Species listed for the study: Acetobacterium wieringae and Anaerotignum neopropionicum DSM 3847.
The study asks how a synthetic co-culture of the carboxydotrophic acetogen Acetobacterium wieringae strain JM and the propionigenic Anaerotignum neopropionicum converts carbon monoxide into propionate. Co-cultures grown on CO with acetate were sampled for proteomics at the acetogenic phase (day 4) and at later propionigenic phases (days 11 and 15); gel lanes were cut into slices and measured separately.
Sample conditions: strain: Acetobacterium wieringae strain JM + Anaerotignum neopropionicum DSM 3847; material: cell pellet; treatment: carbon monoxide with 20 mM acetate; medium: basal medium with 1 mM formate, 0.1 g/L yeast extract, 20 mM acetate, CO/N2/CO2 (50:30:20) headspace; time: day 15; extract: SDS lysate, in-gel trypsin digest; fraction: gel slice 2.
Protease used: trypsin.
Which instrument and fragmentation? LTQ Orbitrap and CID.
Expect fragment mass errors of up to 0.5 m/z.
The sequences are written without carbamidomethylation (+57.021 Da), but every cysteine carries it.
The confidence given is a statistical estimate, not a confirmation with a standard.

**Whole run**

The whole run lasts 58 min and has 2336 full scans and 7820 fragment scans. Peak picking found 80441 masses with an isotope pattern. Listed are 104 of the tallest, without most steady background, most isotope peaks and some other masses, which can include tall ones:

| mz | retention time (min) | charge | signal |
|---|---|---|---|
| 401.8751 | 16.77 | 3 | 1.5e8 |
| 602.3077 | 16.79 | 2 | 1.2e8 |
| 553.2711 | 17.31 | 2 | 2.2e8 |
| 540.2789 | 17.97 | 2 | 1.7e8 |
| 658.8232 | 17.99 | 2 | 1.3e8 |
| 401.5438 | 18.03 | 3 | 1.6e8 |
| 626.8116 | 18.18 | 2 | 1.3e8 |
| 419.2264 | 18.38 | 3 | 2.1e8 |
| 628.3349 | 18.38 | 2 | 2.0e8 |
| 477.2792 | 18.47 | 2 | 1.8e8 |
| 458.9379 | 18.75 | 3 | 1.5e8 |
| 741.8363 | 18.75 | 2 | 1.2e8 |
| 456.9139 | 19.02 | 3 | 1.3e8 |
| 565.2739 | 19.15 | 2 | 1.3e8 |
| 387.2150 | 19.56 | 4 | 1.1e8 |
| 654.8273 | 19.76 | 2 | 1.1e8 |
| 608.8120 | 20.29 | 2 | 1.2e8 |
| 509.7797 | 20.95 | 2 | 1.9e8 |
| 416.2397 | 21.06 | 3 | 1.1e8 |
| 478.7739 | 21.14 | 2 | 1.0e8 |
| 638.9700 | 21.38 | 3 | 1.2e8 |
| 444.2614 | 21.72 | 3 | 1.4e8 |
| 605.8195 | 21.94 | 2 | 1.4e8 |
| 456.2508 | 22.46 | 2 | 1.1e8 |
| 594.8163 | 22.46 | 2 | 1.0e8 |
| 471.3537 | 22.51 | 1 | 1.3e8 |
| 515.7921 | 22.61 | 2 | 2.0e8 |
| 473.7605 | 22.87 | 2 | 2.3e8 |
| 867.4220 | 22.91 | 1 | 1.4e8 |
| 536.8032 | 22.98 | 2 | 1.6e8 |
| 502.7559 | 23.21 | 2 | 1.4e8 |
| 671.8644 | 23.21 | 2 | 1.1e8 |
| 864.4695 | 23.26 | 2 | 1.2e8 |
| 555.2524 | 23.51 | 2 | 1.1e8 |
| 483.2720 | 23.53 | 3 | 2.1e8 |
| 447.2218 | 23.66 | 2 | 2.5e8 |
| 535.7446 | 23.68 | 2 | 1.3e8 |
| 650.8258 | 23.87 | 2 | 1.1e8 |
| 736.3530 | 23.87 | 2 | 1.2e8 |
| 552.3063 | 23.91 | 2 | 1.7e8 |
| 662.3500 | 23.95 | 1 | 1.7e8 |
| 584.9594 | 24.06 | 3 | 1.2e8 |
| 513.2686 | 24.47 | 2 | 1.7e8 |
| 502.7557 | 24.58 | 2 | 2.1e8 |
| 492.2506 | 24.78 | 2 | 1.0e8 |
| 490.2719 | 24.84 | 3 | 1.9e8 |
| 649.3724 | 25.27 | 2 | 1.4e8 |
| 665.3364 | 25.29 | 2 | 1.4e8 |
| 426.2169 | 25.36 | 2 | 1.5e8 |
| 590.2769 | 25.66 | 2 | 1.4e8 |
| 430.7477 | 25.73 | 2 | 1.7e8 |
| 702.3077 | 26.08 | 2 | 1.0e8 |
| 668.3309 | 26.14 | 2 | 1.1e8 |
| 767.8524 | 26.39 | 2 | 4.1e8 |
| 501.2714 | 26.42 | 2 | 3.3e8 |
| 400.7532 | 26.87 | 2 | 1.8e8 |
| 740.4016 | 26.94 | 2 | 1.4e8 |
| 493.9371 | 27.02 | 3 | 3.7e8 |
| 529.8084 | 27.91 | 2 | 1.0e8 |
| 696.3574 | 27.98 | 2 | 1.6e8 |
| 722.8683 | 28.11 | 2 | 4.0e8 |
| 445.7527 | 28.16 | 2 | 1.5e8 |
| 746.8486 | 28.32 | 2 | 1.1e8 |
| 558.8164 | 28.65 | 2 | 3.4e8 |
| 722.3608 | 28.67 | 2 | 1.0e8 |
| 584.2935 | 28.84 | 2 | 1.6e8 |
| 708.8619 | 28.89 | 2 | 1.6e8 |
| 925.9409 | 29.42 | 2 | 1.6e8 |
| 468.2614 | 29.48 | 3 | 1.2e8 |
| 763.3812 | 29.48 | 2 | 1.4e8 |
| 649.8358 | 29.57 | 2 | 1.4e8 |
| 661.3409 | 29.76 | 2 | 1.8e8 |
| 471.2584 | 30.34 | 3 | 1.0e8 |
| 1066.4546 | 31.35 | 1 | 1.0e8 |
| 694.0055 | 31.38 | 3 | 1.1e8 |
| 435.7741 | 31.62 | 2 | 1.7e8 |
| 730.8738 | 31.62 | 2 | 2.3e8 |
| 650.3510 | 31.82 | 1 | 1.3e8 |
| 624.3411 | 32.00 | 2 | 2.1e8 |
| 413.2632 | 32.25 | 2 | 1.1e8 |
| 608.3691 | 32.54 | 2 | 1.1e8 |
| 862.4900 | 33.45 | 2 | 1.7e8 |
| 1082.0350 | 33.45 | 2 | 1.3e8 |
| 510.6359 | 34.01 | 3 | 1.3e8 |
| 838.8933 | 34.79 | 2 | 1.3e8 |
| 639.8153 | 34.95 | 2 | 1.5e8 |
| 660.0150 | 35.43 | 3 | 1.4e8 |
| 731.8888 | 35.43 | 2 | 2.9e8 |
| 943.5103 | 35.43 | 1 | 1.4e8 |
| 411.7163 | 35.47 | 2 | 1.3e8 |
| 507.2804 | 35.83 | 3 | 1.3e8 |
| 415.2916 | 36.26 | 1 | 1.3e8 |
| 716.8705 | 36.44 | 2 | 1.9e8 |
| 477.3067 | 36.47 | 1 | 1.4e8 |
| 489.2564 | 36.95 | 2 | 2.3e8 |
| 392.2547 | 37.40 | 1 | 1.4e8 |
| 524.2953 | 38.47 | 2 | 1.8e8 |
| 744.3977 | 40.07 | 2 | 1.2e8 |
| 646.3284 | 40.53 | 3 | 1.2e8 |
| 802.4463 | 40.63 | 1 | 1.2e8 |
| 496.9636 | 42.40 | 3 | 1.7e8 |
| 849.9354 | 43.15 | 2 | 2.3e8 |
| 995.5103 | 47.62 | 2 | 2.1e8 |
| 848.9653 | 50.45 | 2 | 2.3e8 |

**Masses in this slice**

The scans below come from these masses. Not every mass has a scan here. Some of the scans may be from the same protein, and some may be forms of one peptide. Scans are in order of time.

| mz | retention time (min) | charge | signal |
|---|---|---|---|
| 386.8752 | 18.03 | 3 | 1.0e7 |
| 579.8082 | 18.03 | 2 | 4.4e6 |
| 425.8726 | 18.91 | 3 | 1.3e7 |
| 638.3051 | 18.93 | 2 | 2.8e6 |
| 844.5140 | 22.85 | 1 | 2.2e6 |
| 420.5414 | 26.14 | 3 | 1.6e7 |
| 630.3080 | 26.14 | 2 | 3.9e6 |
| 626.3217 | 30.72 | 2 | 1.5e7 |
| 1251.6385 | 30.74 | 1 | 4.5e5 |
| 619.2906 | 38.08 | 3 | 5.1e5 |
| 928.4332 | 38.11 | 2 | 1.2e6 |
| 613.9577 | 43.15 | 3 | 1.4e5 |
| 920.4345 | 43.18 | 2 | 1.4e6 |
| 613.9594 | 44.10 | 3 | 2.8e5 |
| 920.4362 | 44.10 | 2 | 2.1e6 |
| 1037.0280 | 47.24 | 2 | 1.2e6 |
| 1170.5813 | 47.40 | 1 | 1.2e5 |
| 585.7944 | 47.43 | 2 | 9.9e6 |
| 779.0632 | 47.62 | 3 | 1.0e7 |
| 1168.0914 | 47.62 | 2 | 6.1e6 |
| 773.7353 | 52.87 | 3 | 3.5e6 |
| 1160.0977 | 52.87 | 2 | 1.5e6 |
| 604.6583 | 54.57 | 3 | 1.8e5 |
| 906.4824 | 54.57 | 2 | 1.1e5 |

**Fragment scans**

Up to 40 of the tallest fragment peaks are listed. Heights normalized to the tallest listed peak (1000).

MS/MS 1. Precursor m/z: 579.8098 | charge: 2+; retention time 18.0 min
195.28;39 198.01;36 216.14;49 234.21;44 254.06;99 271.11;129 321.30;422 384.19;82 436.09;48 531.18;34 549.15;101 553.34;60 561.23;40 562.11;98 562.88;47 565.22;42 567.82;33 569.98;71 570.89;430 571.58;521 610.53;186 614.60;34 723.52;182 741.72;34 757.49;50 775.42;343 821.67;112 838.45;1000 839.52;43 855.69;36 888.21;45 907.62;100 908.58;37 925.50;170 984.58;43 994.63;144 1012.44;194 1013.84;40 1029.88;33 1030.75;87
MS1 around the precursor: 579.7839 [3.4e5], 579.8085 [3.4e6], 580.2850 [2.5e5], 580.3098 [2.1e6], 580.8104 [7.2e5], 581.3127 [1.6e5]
Top candidate: NRIPELDSSK, near certain, 99%
Source protein: Phosphoserine aminotransferase (serC, A0A136WHW9, Anaerotignum neopropionicum)
Fragment annotation: 234.21 (y2), 321.30 (y3), 436.09 (y4), 549.15 (y5), 775.42 (y7), 271.11 (b2), 384.19 (b3), 610.53 (b5), 723.52 (b6), 838.45 (b7), 925.50 (b8), 1012.44 (b9), 216.14 (y2-H2O), 531.18 (y5-H2O), 757.49 (y7-H2O), 254.06 (b2-NH3), 907.62 (b8-H2O), 994.63 (b9-H2O), 984.58 (a9), 570.89 (p-H2O++), 839.52 (b7 13C)

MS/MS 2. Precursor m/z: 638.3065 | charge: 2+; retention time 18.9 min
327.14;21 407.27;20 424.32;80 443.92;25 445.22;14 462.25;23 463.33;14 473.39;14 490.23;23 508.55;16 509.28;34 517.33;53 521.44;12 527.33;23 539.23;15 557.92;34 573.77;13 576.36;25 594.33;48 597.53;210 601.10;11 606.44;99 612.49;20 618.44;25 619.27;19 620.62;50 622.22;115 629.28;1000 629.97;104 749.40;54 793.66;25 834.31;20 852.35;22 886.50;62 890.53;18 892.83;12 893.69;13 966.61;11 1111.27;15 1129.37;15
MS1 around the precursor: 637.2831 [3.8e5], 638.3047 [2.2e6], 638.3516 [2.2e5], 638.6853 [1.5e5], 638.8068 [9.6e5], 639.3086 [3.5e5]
Top candidate: ELM[+15.9949]HIPDNYK, near certain, 99%
Source protein: Phosphoserine aminotransferase (serC, A0A136WHW9, Anaerotignum neopropionicum)
Fragment annotation: 424.32 (y3), 749.40 (y6), 886.50 (y7), 443.92 (y7++), 517.33 (y8++), 527.33 (b4), 852.35 (b7), 618.44 (y5-H2O), 509.28 (b4-H2O), 622.22 (b5-H2O), 629.28 (p-H2O++)

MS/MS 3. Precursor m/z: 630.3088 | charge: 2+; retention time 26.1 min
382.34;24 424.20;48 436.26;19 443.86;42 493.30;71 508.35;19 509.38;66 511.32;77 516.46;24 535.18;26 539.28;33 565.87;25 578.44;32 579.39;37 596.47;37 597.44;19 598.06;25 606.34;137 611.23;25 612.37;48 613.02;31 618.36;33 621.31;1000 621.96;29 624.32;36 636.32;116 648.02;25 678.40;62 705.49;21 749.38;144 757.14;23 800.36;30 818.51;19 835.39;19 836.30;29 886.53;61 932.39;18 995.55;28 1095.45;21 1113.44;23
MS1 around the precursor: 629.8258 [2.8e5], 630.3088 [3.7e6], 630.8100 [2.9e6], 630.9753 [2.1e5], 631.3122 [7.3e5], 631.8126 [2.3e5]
Against scan 2, this peptide measures about 16.00 Da lighter. Recurring here: that scan's y3, y6, y7 and y7++. Moved by the same mass, divided by the ion's charge: scan 2's b4 to 511.32, b7 to 836.30, y8++ to 509.38.
Top candidate: ELMHIPDNYK, near certain, 99%
Source protein: Phosphoserine aminotransferase (serC, A0A136WHW9, Anaerotignum neopropionicum)
Fragment annotation: 424.20 (y3), 539.28 (y4), 636.32 (y5), 749.38 (y6), 886.53 (y7), 443.86 (y7++), 509.38 (y8++), 565.87 (y9++), 511.32 (b4), 624.32 (b5), 836.30 (b7), 1113.44 (b9), 618.36 (y5-H2O), 493.30 (b4-H2O), 606.34 (b5-H2O), 932.39 (b8-H2O), 1095.45 (b9-H2O), 621.31 (p-H2O++)

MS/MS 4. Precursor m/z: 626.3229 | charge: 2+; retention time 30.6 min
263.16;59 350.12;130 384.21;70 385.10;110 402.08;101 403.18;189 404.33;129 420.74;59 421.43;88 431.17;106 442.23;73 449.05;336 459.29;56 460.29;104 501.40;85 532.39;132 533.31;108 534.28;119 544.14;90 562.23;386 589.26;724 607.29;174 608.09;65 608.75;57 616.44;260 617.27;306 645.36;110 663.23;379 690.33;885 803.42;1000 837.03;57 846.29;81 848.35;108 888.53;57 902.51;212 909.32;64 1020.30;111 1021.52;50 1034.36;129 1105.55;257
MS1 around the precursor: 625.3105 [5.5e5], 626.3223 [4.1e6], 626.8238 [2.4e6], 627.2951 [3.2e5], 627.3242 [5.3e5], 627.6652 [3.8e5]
Top candidate: ADYVITGQWAK, near certain, 99%
Source protein: Phosphoserine aminotransferase (serC, A0A136WHW9, Anaerotignum neopropionicum)
Fragment annotation: 532.39 (y4), 589.26 (y5), 690.33 (y6), 803.42 (y7), 902.51 (y8), 350.12 (b3), 449.05 (b4), 562.23 (b5), 663.23 (b6), 848.35 (b8), 1034.36 (b9), 1105.55 (b10), 431.17 (b4-H2O), 645.36 (b6-H2O), 534.28 (a5), 617.27 (p-H2O++)

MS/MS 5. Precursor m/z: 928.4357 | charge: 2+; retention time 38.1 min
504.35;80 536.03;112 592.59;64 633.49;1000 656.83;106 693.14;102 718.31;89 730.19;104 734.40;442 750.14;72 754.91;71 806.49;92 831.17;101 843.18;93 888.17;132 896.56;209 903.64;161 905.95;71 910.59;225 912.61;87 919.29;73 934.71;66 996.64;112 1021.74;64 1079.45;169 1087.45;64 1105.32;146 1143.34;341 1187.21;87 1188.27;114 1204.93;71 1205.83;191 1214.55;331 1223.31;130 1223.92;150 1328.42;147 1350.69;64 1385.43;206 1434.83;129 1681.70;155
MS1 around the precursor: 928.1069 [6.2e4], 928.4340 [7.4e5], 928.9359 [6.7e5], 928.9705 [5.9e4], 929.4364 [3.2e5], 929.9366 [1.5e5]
Top candidate: EDLLGNAM[+15.9949]DFTPTM[+15.9949]LR, near certain, 99%
Source protein: Phosphoserine aminotransferase (serC, A0A136WHW9, Anaerotignum neopropionicum)
Fragment annotation: 536.03 (y4), 633.49 (y5), 734.40 (y6), 996.64 (y8), 1143.34 (y9), 1214.55 (y10), 1328.42 (y11), 1385.43 (y12), 693.14 (y12++), 750.14 (y13++), 806.49 (y14++), 1223.31 (b11), 1681.70 (b15), 843.18 (b8-NH3), 1105.32 (b10-NH3), 919.29 (p-H2O++)

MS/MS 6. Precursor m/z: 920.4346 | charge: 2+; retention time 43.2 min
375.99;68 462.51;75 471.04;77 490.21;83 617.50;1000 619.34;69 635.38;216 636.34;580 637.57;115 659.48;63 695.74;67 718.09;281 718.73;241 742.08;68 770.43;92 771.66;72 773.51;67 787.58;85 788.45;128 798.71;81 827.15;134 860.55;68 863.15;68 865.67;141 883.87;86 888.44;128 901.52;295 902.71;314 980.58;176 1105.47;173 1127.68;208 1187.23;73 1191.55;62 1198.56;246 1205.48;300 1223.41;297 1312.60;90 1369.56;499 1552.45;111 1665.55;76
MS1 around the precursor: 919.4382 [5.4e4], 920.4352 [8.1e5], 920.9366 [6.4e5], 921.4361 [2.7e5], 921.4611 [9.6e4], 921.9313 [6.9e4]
Compared with scan 5, this peptide measures about 16.00 Da lighter. The peaks in common include scan 5's b11. Moved by the same mass: scan 5's b15 to 1665.55, y5 to 617.50, y8 to 980.58, y9 to 1127.68, y10 to 1198.56.
Top candidate: EDLLGNAM[+15.9949]DFTPTMLR, near certain, 99%
Source protein: Phosphoserine aminotransferase (serC, A0A136WHW9, Anaerotignum neopropionicum)
Fragment annotation: 617.50 (y5), 865.67 (y7), 980.58 (y8), 1127.68 (y9), 1198.56 (y10), 1312.60 (y11), 1369.56 (y12), 742.08 (y13++), 798.71 (y14++), 471.04 (b4), 860.55 (b8), 1223.41 (b11), 1552.45 (b14), 1665.55 (b15), 1105.47 (b10-NH3), 1205.48 (b11-H2O)

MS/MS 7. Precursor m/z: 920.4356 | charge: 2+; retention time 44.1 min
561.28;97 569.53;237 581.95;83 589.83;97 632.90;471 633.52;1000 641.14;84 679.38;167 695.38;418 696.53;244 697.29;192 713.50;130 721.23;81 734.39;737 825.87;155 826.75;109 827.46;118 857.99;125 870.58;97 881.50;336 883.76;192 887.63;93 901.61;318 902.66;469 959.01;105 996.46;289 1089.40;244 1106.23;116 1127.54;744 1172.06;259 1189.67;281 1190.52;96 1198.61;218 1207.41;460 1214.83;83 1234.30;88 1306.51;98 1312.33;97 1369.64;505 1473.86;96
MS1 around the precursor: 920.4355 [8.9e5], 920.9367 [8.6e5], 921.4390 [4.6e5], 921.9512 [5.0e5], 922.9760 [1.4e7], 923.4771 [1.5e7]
Same precursor as scan 6. A modification may sit on another residue here, which would move the fragments between the two sites. Shared peaks include scan 6's y9, y10 and y12.
Top candidate: EDLLGNAMDFTPTM[+15.9949]LR, near certain, 99%
Source protein: Phosphoserine aminotransferase (serC, A0A136WHW9, Anaerotignum neopropionicum)
Fragment annotation: 633.52 (y5), 734.39 (y6), 881.50 (y7), 996.46 (y8), 1127.54 (y9), 1198.61 (y10), 1369.64 (y12), 713.50 (b7), 1207.41 (b11), 695.38 (b7-H2O), 827.46 (b8-NH3), 1089.40 (b10-NH3), 696.53 (b7-H2O 13C)

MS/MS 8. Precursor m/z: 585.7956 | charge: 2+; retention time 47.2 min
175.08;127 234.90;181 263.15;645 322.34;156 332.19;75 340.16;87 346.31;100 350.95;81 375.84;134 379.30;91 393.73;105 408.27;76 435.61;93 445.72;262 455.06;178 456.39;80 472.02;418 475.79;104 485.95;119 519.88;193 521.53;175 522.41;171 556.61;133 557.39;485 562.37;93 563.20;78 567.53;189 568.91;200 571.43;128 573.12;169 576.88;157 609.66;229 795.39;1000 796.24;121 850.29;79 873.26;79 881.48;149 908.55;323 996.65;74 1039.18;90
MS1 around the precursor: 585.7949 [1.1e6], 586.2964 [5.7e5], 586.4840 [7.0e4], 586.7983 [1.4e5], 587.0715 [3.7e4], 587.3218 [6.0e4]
Top candidate: DFLDASSLFR, near certain, 99%
Source protein: Phosphoserine aminotransferase (serC, A0A136WHW9, Anaerotignum neopropionicum)
Fragment annotation: 175.08 (y1), 322.34 (y2), 795.39 (y7), 908.55 (y8), 455.06 (y8++), 263.15 (b2), 562.37 (b5), 996.65 (b9), 576.88 (p-H2O++), 796.24 (y7 13C)

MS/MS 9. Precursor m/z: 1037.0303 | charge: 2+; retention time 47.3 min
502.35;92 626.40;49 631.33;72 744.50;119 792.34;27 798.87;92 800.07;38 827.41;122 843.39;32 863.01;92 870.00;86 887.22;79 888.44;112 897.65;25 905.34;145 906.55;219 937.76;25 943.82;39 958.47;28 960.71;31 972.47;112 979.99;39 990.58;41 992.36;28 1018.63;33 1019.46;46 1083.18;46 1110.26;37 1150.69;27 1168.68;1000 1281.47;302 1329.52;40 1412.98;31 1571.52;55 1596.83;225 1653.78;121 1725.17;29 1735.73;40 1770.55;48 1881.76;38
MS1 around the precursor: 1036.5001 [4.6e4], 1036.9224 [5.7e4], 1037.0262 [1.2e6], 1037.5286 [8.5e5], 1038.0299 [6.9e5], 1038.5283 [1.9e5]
Top candidate: NFSAGPSMLPVEVLEQAQR, near certain, 99%
Source protein: Phosphoserine aminotransferase (serC, A0A136WHW9, Anaerotignum neopropionicum)
Fragment annotation: 502.35 (y4), 631.33 (y5), 744.50 (y6), 843.39 (y7), 972.47 (y8), 1168.68 (y10), 1281.47 (y11), 1596.83 (y14), 798.87 (y14++), 1653.78 (y15), 827.41 (y15++), 863.01 (y16++), 906.55 (y17++), 979.99 (y18++), 792.34 (b8), 905.34 (b9), 1329.52 (b13), 1571.52 (b15), 1150.69 (y10-H2O), 897.65 (y17-H2O++), 887.22 (b9-H2O), 888.44 (b9-NH3), 1881.76 (b18-NH3)

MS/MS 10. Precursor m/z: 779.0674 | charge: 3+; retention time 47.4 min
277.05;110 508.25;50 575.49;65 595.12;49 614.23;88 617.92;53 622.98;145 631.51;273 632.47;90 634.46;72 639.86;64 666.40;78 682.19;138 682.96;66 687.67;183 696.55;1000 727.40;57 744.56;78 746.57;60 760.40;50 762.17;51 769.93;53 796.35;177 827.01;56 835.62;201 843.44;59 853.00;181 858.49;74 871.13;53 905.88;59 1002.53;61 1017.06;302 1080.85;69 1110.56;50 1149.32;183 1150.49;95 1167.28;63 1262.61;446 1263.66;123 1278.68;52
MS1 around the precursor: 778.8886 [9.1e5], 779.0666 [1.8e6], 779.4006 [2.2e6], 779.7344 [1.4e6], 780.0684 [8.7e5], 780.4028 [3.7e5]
Compared with scan 9, this peptide measures about 262.13 Da heavier. Shared peaks include scan 9's y5, y6 and y7.
Top candidate: VFNFSAGPSM[+15.9949]LPVEVLEQAQR, very likely, 90%
Source protein: Phosphoserine aminotransferase (serC, A0A136WHW9, Anaerotignum neopropionicum)
Fragment annotation: 631.51 (y5), 744.56 (y6), 843.44 (y7), 835.62 (y15++), 871.13 (y16++), 508.25 (b4), 666.40 (b6), 682.19 (b13++), 796.35 (b15++), 853.00 (b16++), 1017.06 (b19++), 614.23 (y5-NH3), 727.40 (y6-NH3), 575.49 (b11-H2O++), 632.47 (y5 13C)

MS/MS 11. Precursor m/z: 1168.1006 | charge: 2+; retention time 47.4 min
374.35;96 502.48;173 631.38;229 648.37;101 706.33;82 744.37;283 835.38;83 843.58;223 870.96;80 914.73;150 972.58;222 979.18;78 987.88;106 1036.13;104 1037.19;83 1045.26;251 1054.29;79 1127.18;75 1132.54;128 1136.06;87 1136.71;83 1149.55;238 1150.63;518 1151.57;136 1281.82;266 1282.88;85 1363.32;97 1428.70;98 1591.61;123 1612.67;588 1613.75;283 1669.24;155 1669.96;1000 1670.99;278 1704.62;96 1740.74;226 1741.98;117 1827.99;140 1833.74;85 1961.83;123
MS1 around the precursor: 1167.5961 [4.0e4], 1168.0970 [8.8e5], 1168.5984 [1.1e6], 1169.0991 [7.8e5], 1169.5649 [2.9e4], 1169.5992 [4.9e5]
Same neutral mass as scan 10, at another charge and at about the same time. Recurring here: scan 10's y5, y6, y7, y15++ and y16++.
Top candidate: VFNFSAGPSM[+15.9949]LPVEVLEQAQR, near certain, 99%
Source protein: Phosphoserine aminotransferase (serC, A0A136WHW9, Anaerotignum neopropionicum)
Fragment annotation: 374.35 (y3), 502.48 (y4), 631.38 (y5), 744.37 (y6), 843.58 (y7), 972.58 (y8), 1281.82 (y11), 1428.70 (y12), 1612.67 (y14), 1669.96 (y15), 835.38 (y15++), 1740.74 (y16), 870.96 (y16++), 1827.99 (y17), 914.73 (y17++), 1045.26 (y19++), 1054.29 (b10), 1591.61 (b15), 1833.74 (b17), 1961.83 (b18), 979.18 (y18-H2O++), 1036.13 (y19-H2O++), 648.37 (b6-H2O), 706.33 (b7-NH3), 1149.55 (b11-H2O), 1150.63 (b11-NH3), 1151.57 (b11-NH3 13C), 1282.88 (y11 13C), 1613.75 (y14 13C), 1670.99 (y15 13C)

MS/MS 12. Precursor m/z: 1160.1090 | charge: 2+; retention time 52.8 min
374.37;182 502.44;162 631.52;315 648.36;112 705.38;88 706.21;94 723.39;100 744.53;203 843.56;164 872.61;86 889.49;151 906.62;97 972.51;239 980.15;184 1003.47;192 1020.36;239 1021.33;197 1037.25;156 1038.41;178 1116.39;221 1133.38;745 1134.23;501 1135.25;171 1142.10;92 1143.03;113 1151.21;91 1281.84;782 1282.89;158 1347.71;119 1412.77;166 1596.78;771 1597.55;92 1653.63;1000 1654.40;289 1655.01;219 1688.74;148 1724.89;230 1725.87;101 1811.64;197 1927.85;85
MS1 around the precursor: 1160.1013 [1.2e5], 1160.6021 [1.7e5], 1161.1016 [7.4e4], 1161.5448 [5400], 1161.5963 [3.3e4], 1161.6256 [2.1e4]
Compared with scan 10, this peptide measures about 15.98 Da lighter. Shared peaks include scan 10's y5, y6 and y7.
Top candidate: VFNFSAGPSMLPVEVLEQAQR, very likely, 90%
Source protein: Phosphoserine aminotransferase (serC, A0A136WHW9, Anaerotignum neopropionicum)
Fragment annotation: 374.37 (y3), 502.44 (y4), 631.52 (y5), 744.53 (y6), 843.56 (y7), 972.51 (y8), 1281.84 (y11), 1412.77 (y12), 1596.78 (y14), 1653.63 (y15), 1724.89 (y16), 906.62 (y17++), 980.15 (y18++), 1037.25 (y19++), 723.39 (b7), 1038.41 (b10), 1347.71 (b13), 1688.74 (b16), 648.36 (b6-H2O), 705.38 (b7-H2O), 706.21 (b7-NH3), 889.49 (b9-H2O), 1020.36 (b10-H2O), 1133.38 (b11-H2O), 1927.85 (b18-H2O), 1151.21 (p-H2O++), 1021.33 (b10-H2O 13C), 1134.23 (b11-H2O 13C), 1282.89 (y11 13C), 1725.87 (y16 13C)

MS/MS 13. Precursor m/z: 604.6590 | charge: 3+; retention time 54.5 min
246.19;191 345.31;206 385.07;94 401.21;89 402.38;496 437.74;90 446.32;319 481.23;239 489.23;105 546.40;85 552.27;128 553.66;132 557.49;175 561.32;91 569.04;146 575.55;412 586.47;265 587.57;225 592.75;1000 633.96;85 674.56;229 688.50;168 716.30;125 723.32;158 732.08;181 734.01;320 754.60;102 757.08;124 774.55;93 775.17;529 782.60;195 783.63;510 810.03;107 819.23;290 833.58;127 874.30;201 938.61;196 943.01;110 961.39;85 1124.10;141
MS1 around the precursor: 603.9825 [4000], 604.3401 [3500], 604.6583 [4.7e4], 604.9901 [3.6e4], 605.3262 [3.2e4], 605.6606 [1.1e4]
Top candidate: TFTPTQVVSYLETVAR, near certain, 99%
Source protein: DnaD domain protein (ACWI_08790, A0A1F2PL39, Acetobacterium wieringae)
Fragment annotation: 246.19 (y2), 345.31 (y3), 446.32 (y4), 575.55 (y5), 688.50 (y6), 938.61 (y8), 569.04 (y10++), 732.08 (y13++), 782.60 (y14++), 437.74 (b8++), 961.39 (b9), 481.23 (b9++), 783.63 (b14++), 833.58 (y7-H2O), 775.17 (b14-H2O++ or b7)

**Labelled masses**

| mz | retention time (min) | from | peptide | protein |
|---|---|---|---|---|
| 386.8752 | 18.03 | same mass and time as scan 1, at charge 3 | NRIPELDSSK | serC |
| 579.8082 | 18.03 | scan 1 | NRIPELDSSK | serC |
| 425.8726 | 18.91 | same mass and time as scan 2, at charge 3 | ELM[+15.9949]HIPDNYK | serC |
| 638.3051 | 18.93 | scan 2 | ELM[+15.9949]HIPDNYK | serC |
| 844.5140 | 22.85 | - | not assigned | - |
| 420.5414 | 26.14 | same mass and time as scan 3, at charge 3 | ELMHIPDNYK | serC |
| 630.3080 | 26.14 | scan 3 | ELMHIPDNYK | serC |
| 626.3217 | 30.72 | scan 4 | ADYVITGQWAK | serC |
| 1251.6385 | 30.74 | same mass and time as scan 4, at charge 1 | ADYVITGQWAK | serC |
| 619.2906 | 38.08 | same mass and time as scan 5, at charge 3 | EDLLGNAM[+15.9949]DFTPTM[+15.9949]LR | serC |
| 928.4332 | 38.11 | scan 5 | EDLLGNAM[+15.9949]DFTPTM[+15.9949]LR | serC |
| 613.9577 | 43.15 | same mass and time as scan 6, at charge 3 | EDLLGNAM[+15.9949]DFTPTMLR | serC |
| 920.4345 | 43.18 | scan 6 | EDLLGNAM[+15.9949]DFTPTMLR | serC |
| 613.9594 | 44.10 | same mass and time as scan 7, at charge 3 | EDLLGNAMDFTPTM[+15.9949]LR | serC |
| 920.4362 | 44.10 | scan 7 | EDLLGNAMDFTPTM[+15.9949]LR | serC |
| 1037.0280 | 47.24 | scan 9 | NFSAGPSMLPVEVLEQAQR | serC |
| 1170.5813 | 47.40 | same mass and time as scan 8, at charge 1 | DFLDASSLFR | serC |
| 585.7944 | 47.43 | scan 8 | DFLDASSLFR | serC |
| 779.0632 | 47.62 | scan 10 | VFNFSAGPSM[+15.9949]LPVEVLEQAQR | serC |
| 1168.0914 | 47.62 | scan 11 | VFNFSAGPSM[+15.9949]LPVEVLEQAQR | serC |
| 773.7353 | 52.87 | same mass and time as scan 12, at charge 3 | VFNFSAGPSMLPVEVLEQAQR | serC |
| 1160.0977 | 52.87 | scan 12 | VFNFSAGPSMLPVEVLEQAQR | serC |
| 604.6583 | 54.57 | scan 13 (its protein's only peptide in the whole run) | TFTPTQVVSYLETVAR | DnaD domain protein (A0A1F2PL39) (rests on one peptide) |
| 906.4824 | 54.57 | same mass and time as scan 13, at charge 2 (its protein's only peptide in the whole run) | TFTPTQVVSYLETVAR | DnaD domain protein (A0A1F2PL39) (rests on one peptide) |

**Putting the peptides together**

- Scans 1, 2, 3, 4, 5, 6, 7, 8, 9, 10, 11 and 12: 7 peptides of Phosphoserine aminotransferase (serC, A0A136WHW9, Anaerotignum neopropionicum). These scans cover residues 5-25, 60-69, 95-105, 129-138, 211-226 and 277-286 of its 361 residues.